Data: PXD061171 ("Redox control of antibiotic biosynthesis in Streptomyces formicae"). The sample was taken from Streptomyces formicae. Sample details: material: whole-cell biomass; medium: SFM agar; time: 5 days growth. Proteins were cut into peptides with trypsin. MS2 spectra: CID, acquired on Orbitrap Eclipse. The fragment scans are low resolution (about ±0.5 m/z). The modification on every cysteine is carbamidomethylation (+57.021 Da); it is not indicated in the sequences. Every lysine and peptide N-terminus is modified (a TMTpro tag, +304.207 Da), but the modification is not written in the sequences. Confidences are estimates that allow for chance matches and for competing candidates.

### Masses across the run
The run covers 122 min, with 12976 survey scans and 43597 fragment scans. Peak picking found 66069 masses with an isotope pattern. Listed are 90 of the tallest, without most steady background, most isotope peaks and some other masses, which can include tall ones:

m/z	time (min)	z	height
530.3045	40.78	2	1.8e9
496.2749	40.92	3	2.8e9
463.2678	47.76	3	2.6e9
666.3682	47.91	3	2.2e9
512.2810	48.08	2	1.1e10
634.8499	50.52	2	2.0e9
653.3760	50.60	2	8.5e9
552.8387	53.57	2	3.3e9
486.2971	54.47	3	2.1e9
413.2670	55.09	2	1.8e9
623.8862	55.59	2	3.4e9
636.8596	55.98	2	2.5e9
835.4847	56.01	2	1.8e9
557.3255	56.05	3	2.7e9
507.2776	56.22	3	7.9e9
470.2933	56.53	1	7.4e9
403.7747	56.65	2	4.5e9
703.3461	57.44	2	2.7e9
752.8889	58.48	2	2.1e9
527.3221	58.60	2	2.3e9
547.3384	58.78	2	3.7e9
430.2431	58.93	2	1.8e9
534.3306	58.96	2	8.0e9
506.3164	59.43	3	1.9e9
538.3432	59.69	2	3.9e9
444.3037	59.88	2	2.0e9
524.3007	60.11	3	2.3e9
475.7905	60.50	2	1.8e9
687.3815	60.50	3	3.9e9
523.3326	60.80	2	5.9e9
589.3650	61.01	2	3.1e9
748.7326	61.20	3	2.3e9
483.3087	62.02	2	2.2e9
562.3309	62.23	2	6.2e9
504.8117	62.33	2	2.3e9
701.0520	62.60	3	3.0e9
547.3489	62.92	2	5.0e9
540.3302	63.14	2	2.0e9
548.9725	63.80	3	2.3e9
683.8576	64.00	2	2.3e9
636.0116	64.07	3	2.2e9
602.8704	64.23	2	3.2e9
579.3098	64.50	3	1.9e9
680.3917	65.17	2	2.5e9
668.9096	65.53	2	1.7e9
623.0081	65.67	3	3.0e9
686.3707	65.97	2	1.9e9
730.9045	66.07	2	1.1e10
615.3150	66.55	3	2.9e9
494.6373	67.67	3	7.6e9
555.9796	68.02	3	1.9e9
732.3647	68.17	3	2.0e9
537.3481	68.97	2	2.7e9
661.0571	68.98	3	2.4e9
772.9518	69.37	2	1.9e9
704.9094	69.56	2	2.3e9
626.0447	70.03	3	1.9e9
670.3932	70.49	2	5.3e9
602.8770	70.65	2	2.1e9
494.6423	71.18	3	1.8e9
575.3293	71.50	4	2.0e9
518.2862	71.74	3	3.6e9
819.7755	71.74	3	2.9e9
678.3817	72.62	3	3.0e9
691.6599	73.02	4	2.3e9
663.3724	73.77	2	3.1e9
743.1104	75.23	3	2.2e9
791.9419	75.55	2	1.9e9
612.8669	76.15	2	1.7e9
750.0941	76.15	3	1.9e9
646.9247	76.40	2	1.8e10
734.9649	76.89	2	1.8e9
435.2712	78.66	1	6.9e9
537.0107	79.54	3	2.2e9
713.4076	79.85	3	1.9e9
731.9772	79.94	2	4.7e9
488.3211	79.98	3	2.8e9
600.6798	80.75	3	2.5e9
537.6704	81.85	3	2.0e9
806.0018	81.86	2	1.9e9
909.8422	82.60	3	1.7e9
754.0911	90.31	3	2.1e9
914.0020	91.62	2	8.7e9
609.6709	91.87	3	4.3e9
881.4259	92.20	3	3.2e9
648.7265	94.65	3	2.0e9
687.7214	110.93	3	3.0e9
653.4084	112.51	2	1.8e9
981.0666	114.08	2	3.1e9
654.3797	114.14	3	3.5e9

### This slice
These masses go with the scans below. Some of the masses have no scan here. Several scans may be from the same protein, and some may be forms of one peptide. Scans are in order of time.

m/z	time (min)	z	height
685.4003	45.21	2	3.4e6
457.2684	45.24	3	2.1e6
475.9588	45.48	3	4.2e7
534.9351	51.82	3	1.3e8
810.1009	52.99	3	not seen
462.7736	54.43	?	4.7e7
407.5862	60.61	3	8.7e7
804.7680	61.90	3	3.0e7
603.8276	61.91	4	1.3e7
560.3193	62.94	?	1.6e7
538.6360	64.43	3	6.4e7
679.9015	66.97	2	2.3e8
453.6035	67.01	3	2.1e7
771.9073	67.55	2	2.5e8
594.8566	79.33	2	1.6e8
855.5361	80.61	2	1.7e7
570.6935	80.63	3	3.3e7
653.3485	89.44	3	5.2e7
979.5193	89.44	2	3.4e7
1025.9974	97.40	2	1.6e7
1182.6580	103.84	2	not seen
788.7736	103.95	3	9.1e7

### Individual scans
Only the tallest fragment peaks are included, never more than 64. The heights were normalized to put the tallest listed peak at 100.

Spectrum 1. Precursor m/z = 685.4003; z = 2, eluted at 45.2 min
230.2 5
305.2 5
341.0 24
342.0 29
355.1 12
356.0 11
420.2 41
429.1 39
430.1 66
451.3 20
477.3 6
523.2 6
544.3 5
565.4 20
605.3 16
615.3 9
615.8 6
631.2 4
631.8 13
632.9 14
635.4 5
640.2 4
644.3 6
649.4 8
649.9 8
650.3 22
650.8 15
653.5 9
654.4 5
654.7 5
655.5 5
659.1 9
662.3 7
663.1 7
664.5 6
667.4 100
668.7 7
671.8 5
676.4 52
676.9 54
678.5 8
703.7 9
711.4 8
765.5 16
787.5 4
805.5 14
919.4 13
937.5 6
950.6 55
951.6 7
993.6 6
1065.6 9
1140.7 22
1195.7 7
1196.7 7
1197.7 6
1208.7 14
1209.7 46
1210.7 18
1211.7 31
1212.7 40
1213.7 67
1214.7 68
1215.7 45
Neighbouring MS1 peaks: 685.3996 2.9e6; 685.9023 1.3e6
Possible sequences:
- DGQSLNK | almost certain, 99%
Annotated peaks: 420.2 -> b1; 451.3 -> y1; 477.3 -> b2; 565.4 -> y2; 605.3 -> b3; 664.5 -> a4; 676.4 -> precursor-H2O 2+; 678.5 -> y3; 765.5 -> y4; 787.5 -> b5-H2O; 805.5 -> b5; 919.4 -> b6; 950.6 -> y6; 951.6 -> y6 13C

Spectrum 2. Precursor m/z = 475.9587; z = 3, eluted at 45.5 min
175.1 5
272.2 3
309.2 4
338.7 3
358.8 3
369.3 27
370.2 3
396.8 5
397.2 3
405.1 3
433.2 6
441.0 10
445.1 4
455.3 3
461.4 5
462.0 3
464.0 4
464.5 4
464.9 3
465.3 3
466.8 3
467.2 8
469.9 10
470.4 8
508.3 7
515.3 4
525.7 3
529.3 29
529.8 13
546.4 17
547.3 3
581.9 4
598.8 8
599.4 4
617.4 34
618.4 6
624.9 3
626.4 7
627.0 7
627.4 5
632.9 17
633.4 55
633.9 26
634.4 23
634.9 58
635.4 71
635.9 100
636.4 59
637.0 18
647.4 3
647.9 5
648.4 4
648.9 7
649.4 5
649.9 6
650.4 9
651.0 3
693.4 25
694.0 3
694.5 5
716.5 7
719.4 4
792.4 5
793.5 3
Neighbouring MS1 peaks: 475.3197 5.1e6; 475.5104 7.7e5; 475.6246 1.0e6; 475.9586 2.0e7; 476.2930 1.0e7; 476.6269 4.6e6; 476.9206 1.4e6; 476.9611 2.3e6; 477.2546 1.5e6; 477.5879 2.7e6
Possible sequences:
- AGLAVGQRPPR | almost certain, 99%
Annotated peaks: 175.1 -> y1; 272.2 -> y2; 369.3 -> y3; 370.2 -> y3 13C; 433.2 -> b2; 441.0 -> y8 2+; 469.9 -> precursor-H2O 3+; 529.3 -> b8 2+; 546.4 -> b3; 547.3 -> b3 13C; 599.4 -> b4-H2O; 617.4 -> b4; 618.4 -> b4 13C; 693.4 -> y6-NH3; 716.5 -> b5

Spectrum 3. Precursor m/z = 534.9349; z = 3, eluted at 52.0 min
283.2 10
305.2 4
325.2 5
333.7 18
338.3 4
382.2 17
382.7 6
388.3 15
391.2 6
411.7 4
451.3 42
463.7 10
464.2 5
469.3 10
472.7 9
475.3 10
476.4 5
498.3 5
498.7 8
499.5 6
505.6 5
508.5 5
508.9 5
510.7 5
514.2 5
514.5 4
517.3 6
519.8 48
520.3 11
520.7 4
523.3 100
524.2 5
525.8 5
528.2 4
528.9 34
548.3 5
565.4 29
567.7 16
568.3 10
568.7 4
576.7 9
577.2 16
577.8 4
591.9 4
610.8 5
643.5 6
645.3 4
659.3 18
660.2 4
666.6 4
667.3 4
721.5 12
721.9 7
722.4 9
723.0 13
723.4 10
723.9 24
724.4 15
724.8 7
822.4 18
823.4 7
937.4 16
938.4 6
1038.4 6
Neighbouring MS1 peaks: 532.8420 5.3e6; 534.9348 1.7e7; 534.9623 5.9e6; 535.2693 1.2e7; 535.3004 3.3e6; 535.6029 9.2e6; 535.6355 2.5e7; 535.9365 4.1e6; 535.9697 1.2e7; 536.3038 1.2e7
Possible sequences: unassigned

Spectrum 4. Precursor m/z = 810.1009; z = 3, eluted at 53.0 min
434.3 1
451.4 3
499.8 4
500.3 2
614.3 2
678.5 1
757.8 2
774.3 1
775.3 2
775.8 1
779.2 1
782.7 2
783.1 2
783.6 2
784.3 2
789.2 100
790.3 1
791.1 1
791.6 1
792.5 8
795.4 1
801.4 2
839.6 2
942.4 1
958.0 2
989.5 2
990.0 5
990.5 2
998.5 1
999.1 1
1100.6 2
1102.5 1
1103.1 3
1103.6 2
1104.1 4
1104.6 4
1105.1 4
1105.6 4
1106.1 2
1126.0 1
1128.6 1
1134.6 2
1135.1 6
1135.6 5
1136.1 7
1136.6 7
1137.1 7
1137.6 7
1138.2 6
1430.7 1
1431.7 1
Possible sequences:
- EIYESM(+15.99)GAGGDKDK | highly likely, 90%
Annotated peaks: 451.4 -> y1; 499.8 -> y3 2+

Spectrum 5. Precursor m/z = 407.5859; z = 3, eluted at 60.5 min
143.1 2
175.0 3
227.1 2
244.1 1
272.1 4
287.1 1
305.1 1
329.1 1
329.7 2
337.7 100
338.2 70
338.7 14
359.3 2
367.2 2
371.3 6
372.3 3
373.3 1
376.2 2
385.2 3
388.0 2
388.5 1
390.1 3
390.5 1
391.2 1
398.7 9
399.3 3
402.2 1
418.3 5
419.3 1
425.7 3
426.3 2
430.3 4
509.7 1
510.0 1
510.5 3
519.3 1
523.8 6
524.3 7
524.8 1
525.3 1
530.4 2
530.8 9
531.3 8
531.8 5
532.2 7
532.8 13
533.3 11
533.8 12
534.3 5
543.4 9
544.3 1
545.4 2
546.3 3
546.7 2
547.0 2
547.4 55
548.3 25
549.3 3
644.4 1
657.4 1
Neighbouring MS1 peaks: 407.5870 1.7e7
Possible sequences:
- LEFRPVR | more likely than not, 80%
Annotated peaks: 175.0 -> y1; 337.7 -> y5 2+; 371.3 -> y3; 418.3 -> b1; 419.3 -> b1 13C; 523.8 -> b6 2+; 547.4 -> b2; 548.3 -> b2 13C

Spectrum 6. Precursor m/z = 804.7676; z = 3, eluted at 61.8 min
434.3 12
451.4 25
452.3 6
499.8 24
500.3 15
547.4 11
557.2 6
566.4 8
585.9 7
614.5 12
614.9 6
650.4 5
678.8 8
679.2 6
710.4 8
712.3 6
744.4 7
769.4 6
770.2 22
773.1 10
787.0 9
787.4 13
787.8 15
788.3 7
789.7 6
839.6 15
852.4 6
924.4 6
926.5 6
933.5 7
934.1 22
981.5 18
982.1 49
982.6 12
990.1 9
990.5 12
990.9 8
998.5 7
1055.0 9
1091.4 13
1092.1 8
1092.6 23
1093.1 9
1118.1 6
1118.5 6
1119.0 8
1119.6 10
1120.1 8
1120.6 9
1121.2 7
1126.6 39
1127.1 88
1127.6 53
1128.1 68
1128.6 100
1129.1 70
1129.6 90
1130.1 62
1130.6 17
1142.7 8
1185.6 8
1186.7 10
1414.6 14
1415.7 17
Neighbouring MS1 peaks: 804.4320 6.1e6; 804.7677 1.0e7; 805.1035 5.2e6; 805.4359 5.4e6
Possible sequences:
- EIYESMGAGGDKDK | highly likely, 90%
Annotated peaks: 434.3 -> b1; 451.4 -> y1; 452.3 -> y1 13C; 499.8 -> y3 2+; 547.4 -> b2; 566.4 -> y2; 585.9 -> y5 2+; 614.5 -> y6 2+; 678.8 -> y8 2+; 710.4 -> b3; 787.8 -> y10 2+; 839.6 -> b4; 926.5 -> b5; 933.5 -> y12 2+; 990.1 -> y13 2+; 998.5 -> y3; 1185.6 -> b8; 1414.6 -> b11

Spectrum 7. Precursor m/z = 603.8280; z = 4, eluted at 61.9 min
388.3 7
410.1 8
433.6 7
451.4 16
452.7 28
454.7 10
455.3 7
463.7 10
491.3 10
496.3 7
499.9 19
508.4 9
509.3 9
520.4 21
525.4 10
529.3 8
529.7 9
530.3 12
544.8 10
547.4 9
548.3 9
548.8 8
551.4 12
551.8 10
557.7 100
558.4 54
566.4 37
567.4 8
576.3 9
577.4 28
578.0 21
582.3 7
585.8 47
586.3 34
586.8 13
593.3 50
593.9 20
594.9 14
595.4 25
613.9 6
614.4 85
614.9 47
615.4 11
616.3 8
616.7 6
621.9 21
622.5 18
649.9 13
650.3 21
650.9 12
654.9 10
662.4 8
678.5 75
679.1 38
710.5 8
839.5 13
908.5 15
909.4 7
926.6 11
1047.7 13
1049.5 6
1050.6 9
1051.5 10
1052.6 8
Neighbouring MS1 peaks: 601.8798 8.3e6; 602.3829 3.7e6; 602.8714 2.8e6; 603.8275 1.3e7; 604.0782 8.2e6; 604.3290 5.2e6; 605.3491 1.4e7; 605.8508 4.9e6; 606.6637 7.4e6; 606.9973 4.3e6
The same neutral mass as scan 6, at another charge and at about the same time. Shared peaks include that scan's b4, b5, y1, y2, y3 2+, y5 2+, y6 2+ and y8 2+.
Possible sequences:
- EIYESMGAGGDKDK | almost certain, 99%
Annotated peaks: 451.4 -> y1; 499.9 -> y3 2+; 529.3 -> b2-H2O or b6 2+; 547.4 -> b2; 548.8 -> b7-H2O 2+; 557.7 -> b7 2+; 566.4 -> y2; 567.4 -> y2 13C; 585.8 -> y5 2+; 593.3 -> b8 2+; 614.4 -> y6 2+; 621.9 -> b9 2+; 649.9 -> y7 2+; 678.5 -> y8 2+; 710.5 -> b3; 839.5 -> b4; 908.5 -> b5-H2O; 909.4 -> b5-H2O 13C; 926.6 -> b5

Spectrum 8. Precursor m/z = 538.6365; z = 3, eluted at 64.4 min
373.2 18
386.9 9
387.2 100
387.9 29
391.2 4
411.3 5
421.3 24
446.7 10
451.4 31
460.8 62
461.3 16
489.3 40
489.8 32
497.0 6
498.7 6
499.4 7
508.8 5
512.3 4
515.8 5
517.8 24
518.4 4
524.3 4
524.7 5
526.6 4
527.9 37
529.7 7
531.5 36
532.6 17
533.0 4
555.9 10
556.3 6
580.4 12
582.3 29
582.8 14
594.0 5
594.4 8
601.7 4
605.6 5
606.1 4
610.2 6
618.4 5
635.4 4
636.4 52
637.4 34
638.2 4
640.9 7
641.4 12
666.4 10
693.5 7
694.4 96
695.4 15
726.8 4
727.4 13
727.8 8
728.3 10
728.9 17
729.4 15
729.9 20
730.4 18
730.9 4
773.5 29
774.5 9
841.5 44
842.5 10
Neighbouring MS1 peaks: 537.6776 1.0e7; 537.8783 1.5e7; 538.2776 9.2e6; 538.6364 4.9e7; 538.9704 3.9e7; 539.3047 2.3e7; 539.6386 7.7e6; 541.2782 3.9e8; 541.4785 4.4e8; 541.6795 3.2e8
Possible sequences:
- PSFHFGGEK | almost certain, 99%
Annotated peaks: 387.2 -> b4 2+; 421.3 -> y5 2+; 451.4 -> y1; 460.8 -> b5 2+; 489.3 -> b2 or b6 2+; 517.8 -> b7 2+; 580.4 -> y2; 582.3 -> b8 2+; 618.4 -> b3-H2O; 636.4 -> b3; 637.4 -> y3; 694.4 -> y4; 695.4 -> y4 13C; 773.5 -> b4; 774.5 -> b4 13C; 841.5 -> y5; 842.5 -> y5 13C

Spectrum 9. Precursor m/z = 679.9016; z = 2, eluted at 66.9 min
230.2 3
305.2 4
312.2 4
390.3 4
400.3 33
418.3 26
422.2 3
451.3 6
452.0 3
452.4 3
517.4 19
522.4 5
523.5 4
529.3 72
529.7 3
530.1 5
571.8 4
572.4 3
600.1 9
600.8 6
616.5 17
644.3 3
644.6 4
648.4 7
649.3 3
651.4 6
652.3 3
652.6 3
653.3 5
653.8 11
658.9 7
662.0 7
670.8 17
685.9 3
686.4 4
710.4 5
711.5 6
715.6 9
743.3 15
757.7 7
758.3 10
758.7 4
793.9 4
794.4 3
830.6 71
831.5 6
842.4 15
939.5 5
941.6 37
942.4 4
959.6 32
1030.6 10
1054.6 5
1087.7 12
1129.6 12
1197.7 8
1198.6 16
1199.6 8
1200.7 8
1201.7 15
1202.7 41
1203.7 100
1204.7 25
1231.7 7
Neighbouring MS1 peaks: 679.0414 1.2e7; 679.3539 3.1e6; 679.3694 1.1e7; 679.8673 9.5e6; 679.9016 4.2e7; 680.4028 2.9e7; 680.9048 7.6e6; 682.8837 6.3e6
Possible sequences:
- LVVVDEAGPR | almost certain, 99%
Annotated peaks: 312.2 -> y3-NH3; 390.3 -> a1; 400.3 -> y4; 418.3 -> b1; 517.4 -> b2; 529.3 -> y5; 616.5 -> b3; 644.3 -> y6; 670.8 -> precursor-H2O 2+; 715.6 -> b4; 743.3 -> y7; 830.6 -> b5; 831.5 -> b5 13C; 842.4 -> y8; 941.6 -> y9; 942.4 -> y9 13C; 959.6 -> b6; 1030.6 -> b7; 1087.7 -> b8

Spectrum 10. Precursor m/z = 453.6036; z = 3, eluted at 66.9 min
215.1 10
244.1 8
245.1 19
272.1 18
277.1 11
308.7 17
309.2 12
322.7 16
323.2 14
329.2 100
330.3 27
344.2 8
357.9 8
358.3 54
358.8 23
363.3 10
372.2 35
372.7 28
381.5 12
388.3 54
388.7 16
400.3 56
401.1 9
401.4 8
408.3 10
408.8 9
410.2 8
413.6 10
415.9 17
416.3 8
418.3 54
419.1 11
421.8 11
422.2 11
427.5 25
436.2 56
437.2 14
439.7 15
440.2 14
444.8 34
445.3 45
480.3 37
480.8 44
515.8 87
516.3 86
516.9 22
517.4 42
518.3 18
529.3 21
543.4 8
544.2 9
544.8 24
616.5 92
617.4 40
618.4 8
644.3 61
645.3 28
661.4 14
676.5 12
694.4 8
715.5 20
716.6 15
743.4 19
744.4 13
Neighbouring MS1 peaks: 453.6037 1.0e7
The same neutral mass as scan 9, at another charge and at about the same time. Recurring here: that scan's b1, b3, b4, y4, y5, y6 and y7.
Possible sequences:
- LVVVDEAGPR | almost certain, 99%
Annotated peaks: 272.1 -> y2; 322.7 -> y6 2+; 329.2 -> y3; 372.2 -> y7 2+; 400.3 -> y4; 401.1 -> y4 13C; 415.9 -> b5 2+; 418.3 -> b1; 419.1 -> b1 13C; 421.8 -> y8 2+; 480.3 -> b6 2+; 515.8 -> b7 2+; 529.3 -> y5; 544.2 -> b8 2+; 616.5 -> b3; 617.4 -> b3 13C; 644.3 -> y6; 645.3 -> y6 13C; 715.5 -> b4; 743.4 -> y7

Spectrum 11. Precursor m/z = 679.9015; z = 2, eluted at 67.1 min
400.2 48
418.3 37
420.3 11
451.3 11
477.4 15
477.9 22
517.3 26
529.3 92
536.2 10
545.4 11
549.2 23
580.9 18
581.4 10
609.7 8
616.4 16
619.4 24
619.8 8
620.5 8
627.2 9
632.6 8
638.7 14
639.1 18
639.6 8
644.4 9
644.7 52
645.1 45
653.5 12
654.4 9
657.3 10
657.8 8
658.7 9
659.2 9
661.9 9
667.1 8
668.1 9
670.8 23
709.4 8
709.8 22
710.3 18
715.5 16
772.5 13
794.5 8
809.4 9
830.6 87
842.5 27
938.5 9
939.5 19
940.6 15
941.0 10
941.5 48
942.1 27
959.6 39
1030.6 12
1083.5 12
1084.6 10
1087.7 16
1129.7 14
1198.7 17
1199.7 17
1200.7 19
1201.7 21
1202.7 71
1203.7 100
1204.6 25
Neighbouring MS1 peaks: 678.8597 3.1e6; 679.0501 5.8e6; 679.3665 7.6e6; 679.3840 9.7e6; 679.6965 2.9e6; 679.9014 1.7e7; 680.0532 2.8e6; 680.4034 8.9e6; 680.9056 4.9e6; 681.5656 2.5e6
The same precursor as scan 9 and at about the same time. The peaks in common include that scan's b6, b7, b8, y4, y5, y6, y8 and y9.
Possible sequences:
- LVVVDEAGPR | almost certain, 99%
Annotated peaks: 400.2 -> y4; 418.3 -> b1; 517.3 -> b2; 529.3 -> y5; 616.4 -> b3; 627.2 -> y6-NH3; 644.4 -> y6; 670.8 -> precursor-H2O 2+; 715.5 -> b4; 830.6 -> b5; 842.5 -> y8; 941.5 -> y9; 959.6 -> b6; 1030.6 -> b7; 1087.7 -> b8

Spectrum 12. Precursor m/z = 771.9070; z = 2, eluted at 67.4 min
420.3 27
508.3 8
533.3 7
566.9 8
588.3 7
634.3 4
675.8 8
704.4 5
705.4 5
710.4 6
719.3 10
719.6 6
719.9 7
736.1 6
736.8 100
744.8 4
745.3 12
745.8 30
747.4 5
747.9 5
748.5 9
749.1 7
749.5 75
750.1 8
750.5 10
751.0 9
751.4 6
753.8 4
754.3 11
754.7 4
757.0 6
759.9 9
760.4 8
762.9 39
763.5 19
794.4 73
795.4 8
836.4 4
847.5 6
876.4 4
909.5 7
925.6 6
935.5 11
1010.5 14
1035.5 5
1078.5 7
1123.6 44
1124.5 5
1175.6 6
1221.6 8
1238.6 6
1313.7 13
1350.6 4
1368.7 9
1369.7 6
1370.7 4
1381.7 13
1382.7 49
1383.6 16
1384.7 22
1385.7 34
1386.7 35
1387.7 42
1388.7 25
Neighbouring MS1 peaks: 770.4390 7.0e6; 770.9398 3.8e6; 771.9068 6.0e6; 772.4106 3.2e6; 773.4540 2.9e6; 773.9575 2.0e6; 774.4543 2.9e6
Possible sequences:
- DLTDSVNTAFR | almost certain, 99%
Annotated peaks: 420.3 -> b1; 533.3 -> b2; 634.3 -> b3; 749.5 -> b4; 762.9 -> precursor-H2O 2+; 794.4 -> y7; 795.4 -> y7 13C; 836.4 -> b5; 909.5 -> y8; 935.5 -> b6; 1010.5 -> y9; 1123.6 -> y10; 1124.5 -> y10 13C; 1221.6 -> b9; 1350.6 -> b10-H2O; 1368.7 -> b10; 1369.7 -> b10 13C

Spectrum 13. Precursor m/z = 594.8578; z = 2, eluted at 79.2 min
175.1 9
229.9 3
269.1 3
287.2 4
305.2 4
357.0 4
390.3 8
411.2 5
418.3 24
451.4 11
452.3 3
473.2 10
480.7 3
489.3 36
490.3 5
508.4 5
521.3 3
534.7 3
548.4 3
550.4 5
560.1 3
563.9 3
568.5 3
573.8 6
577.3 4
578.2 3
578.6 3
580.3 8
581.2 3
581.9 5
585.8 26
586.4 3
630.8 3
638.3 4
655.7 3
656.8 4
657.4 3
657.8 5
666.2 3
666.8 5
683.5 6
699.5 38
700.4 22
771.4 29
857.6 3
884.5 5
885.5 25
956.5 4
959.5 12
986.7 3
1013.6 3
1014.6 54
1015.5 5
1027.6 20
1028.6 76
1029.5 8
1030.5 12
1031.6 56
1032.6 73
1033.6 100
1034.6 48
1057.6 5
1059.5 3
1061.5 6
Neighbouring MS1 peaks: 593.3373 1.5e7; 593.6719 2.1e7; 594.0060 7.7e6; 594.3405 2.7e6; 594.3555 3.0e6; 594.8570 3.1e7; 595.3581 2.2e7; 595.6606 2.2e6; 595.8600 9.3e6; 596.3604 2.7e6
Possible sequences:
- LAPLWER | almost certain, 98%
Annotated peaks: 175.1 -> y1; 287.2 -> y2-NH3; 390.3 -> a1; 418.3 -> b1; 473.2 -> y3-NH3; 489.3 -> b2; 490.3 -> y3; 568.5 -> b3-H2O; 585.8 -> precursor-H2O 2+; 699.5 -> b4; 700.4 -> y5; 771.4 -> y6; 857.6 -> a5; 885.5 -> b5; 1014.6 -> b6; 1015.5 -> b6 13C

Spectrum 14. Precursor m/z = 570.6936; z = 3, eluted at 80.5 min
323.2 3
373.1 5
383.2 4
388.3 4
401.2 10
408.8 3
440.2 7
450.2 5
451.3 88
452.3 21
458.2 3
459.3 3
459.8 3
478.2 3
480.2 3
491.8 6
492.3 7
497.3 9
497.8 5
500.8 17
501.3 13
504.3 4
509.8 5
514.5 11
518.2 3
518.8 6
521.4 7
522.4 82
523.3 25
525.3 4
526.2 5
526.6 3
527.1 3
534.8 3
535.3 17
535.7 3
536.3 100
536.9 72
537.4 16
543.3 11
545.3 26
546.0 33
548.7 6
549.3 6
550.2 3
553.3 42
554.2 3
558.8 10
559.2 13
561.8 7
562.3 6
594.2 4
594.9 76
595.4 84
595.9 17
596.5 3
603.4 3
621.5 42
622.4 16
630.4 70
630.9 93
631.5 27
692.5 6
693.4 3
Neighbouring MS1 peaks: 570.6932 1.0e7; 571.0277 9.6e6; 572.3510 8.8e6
Possible sequences:
- DIALVTTAVAK | highly likely, 95%
Annotated peaks: 451.3 -> y1; 452.3 -> y1 13C; 497.3 -> y7 2+; 500.8 -> b7-H2O 2+; 522.4 -> y2; 523.3 -> y2 13C; 536.3 -> b8-H2O 2+; 594.9 -> b9 2+; 621.5 -> y3; 622.4 -> y3 13C; 630.4 -> b10 2+; 692.5 -> y4; 693.4 -> y4 13C

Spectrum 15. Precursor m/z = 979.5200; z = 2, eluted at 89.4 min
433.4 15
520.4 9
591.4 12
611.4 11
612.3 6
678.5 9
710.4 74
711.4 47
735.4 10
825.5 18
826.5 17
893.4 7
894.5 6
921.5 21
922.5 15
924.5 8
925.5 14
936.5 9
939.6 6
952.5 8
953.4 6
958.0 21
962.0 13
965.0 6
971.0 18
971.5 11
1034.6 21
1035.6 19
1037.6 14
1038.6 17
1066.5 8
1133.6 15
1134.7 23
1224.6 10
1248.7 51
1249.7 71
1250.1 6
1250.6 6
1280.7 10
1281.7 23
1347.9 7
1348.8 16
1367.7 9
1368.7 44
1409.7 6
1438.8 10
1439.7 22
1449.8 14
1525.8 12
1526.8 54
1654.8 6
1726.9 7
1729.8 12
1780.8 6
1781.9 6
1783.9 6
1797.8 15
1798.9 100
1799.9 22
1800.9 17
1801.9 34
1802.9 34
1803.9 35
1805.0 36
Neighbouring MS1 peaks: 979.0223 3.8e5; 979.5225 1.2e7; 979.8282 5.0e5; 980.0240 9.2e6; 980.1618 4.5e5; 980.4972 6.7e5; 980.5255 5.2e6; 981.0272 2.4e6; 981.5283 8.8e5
Possible sequences:
- QSASGWLVDVTFTSR | almost certain, 99%
Annotated peaks: 433.4 -> b1; 520.4 -> b2; 591.4 -> b3; 611.4 -> y5; 678.5 -> b4; 710.4 -> y6; 735.4 -> b5; 825.5 -> y7; 893.4 -> a6; 921.5 -> b6; 922.5 -> b6 13C; 924.5 -> y8; 1034.6 -> b7; 1037.6 -> y9; 1133.6 -> b8; 1248.7 -> b9; 1280.7 -> y11; 1347.9 -> b10; 1367.7 -> y12; 1438.8 -> y13; 1525.8 -> y14; 1783.9 -> b14

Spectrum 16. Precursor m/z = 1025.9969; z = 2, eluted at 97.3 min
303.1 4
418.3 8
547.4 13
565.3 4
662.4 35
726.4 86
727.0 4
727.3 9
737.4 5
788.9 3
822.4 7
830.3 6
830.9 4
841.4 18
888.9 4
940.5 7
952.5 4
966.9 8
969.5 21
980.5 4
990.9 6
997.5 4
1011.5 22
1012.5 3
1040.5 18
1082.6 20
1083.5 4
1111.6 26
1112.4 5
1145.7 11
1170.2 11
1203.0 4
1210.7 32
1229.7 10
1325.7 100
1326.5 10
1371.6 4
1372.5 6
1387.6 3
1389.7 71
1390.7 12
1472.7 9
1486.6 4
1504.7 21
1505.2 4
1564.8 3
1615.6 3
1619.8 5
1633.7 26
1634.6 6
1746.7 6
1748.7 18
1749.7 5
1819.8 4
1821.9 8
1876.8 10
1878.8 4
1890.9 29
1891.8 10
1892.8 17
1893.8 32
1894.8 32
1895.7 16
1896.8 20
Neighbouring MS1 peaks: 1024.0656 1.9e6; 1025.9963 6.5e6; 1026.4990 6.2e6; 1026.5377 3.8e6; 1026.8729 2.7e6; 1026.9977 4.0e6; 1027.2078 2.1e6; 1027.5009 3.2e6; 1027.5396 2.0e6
Possible sequences:
- LEDCFAAVDFFEQR | almost certain, 99%
Annotated peaks: 303.1 -> y2; 418.3 -> b1; 547.4 -> b2; 662.4 -> b3; 726.4 -> y5; 822.4 -> b4; 841.4 -> y6; 940.5 -> y7; 952.5 -> b5-NH3; 969.5 -> b5; 1011.5 -> y8; 1040.5 -> b6; 1082.6 -> y9; 1083.5 -> y9 13C; 1111.6 -> b7; 1112.4 -> b7 13C; 1210.7 -> b8; 1229.7 -> y10; 1325.7 -> b9; 1326.5 -> b9 13C; 1371.6 -> y11-H2O; 1372.5 -> y11-NH3; 1389.7 -> y11; 1390.7 -> y11 13C; 1472.7 -> b10; 1486.6 -> y12-H2O; 1504.7 -> y12; 1615.6 -> y13-H2O; 1619.8 -> b11; 1633.7 -> y13; 1634.6 -> y13 13C; 1748.7 -> b12; 1749.7 -> b12 13C; 1876.8 -> b13

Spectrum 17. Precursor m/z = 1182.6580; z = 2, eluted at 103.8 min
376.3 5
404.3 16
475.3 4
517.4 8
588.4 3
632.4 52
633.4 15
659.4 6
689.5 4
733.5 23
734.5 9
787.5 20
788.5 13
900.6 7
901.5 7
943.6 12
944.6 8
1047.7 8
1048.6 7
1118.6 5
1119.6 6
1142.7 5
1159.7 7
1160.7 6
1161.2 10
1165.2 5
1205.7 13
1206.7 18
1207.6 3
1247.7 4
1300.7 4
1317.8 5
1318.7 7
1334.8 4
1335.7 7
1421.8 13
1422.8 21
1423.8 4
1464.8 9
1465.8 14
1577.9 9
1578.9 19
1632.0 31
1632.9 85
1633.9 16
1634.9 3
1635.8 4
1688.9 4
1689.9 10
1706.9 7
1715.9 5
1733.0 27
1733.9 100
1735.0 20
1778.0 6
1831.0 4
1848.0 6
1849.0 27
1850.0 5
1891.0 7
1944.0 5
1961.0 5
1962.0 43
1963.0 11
Possible sequences:
- VLDTPISESAFIGAAIGAATR | almost certain, 99%
Annotated peaks: 376.3 -> a1; 404.3 -> b1; 475.3 -> y5; 517.4 -> b2; 588.4 -> y6; 632.4 -> b3; 633.4 -> b3 13C; 659.4 -> y7; 733.5 -> b4; 734.5 -> b4 13C; 787.5 -> y9; 788.5 -> y9 13C; 900.6 -> y10; 943.6 -> b6; 944.6 -> b6 13C; 1047.7 -> y11; 1118.6 -> y12; 1159.7 -> b8; 1160.7 -> b8 13C; 1205.7 -> y13; 1300.7 -> b10-NH3; 1334.8 -> y14; 1421.8 -> y15; 1464.8 -> b11; 1577.9 -> b12; 1632.0 -> y17; 1634.9 -> b13; 1635.8 -> b13 13C; 1715.9 -> y18-NH3; 1733.0 -> y18; 1831.0 -> y19-NH3; 1848.0 -> y19; 1944.0 -> y20-NH3; 1961.0 -> y20

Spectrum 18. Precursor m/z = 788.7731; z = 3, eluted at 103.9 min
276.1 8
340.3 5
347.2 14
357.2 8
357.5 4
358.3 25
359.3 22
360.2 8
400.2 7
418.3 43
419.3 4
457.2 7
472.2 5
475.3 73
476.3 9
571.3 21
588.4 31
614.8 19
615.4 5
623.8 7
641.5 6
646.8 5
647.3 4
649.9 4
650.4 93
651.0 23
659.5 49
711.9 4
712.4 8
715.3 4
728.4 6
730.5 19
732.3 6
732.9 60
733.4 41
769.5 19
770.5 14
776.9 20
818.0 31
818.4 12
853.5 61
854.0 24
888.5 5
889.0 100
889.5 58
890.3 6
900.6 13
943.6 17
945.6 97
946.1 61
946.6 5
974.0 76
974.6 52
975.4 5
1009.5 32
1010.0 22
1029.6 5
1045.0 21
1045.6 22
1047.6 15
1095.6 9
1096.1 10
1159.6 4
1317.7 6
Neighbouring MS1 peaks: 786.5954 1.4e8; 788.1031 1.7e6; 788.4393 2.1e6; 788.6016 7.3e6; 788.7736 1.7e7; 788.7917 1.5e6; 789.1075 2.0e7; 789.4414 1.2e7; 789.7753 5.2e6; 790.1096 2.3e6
The same neutral mass as scan 17, at another charge and at about the same time. The peaks in common include that scan's b4, b6, b8, y5, y6, y10 and y11.
Possible sequences:
- VLDTPISESAFIGAAIGAATR | almost certain, 99%
Annotated peaks: 276.1 -> y2; 347.2 -> y3; 400.2 -> y4-H2O; 418.3 -> y4; 419.3 -> y4 13C; 457.2 -> y5-H2O; 475.3 -> y5; 476.3 -> y5 13C; 571.3 -> y6-NH3; 588.4 -> y6; 623.8 -> b9 2+; 641.5 -> y7-H2O; 650.4 -> b10-H2O 2+; 659.5 -> y7 or b10 2+; 712.4 -> y8-H2O; 730.5 -> y8; 732.9 -> b11 2+; 733.4 -> b4; 769.5 -> y9-H2O; 818.0 -> b13 2+; 853.5 -> b14 2+; 889.0 -> b15 2+; 900.6 -> y10; 943.6 -> b6; 945.6 -> b16 2+; 974.0 -> b17 2+; 1009.5 -> b18 2+; 1029.6 -> y11-H2O; 1045.0 -> b19 2+; 1047.6 -> y11; 1095.6 -> b20 2+; 1159.6 -> b8; 1317.7 -> b10

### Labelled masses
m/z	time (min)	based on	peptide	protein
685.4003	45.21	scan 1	DGQSLNK	Circadian input-output histidine kinase CikA (A0A291QHD3)
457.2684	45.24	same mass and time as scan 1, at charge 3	DGQSLNK	Circadian input-output histidine kinase CikA (A0A291QHD3)
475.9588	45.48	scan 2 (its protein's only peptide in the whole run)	AGLAVGQRPPR	Aminodeoxyfutalosine deaminase/Imidazolonepropionase-like composite domain-containing protein (A0A291QDX5) (rests on one peptide)
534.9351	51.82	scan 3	unknown	-
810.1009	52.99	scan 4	EIYESM(+15.99)GAGGDKDK	DUF3039 domain-containing protein (A0A291Q8J4)
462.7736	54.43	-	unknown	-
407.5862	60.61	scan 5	LEFRPVR (uncertain)	Protein-export membrane protein SecD (A0A291Q132), if the peptide is right
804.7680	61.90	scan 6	EIYESMGAGGDKDK	DUF3039 domain-containing protein (A0A291Q8J4)
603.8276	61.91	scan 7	EIYESMGAGGDKDK	DUF3039 domain-containing protein (A0A291Q8J4)
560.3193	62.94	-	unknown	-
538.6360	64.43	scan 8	PSFHFGGEK	Circadian input-output histidine kinase CikA (A0A291QHD3)
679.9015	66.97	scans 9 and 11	LVVVDEAGPR	Acetoin dehydrogenase E1 component beta-subunit (A0A291Q603)
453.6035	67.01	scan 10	LVVVDEAGPR	Acetoin dehydrogenase E1 component beta-subunit (A0A291Q603)
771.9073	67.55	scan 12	DLTDSVNTAFR	Circadian input-output histidine kinase CikA (A0A291QHD3)
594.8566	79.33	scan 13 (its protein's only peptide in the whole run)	LAPLWER	Nitroreductase (A0A291Q2R2) (rests on one peptide)
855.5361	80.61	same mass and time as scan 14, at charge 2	DIALVTTAVAK	Circadian input-output histidine kinase CikA (A0A291QHD3)
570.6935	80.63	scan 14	DIALVTTAVAK	Circadian input-output histidine kinase CikA (A0A291QHD3)
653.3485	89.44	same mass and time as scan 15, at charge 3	QSASGWLVDVTFTSR	Protein-export membrane protein SecD (A0A291Q132)
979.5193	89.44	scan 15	QSASGWLVDVTFTSR	Protein-export membrane protein SecD (A0A291Q132)
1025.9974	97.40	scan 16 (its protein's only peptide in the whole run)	LEDCFAAVDFFEQR	ATP/GTP-binding protein (A0A291QKF9) (rests on one peptide)
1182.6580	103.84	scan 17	VLDTPISESAFIGAAIGAATR	Acetoin dehydrogenase E1 component beta-subunit (A0A291Q603)
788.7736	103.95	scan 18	VLDTPISESAFIGAAIGAATR	Acetoin dehydrogenase E1 component beta-subunit (A0A291Q603)

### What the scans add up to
- Scans 1, 8, 12 and 14: 4 peptides of Circadian input-output histidine kinase CikA (KY5_5876, A0A291QHD3). These scans cover residues 16-22, 235-245, 493-503 and 1701-1709 of its 1829 residues.
- Scans 9, 10, 11, 17 and 18: 2 peptides of Acetoin dehydrogenase E1 component beta-subunit (KY5_1918c, A0A291Q603). These scans cover residues 63-83 and 266-275 of its 337 residues.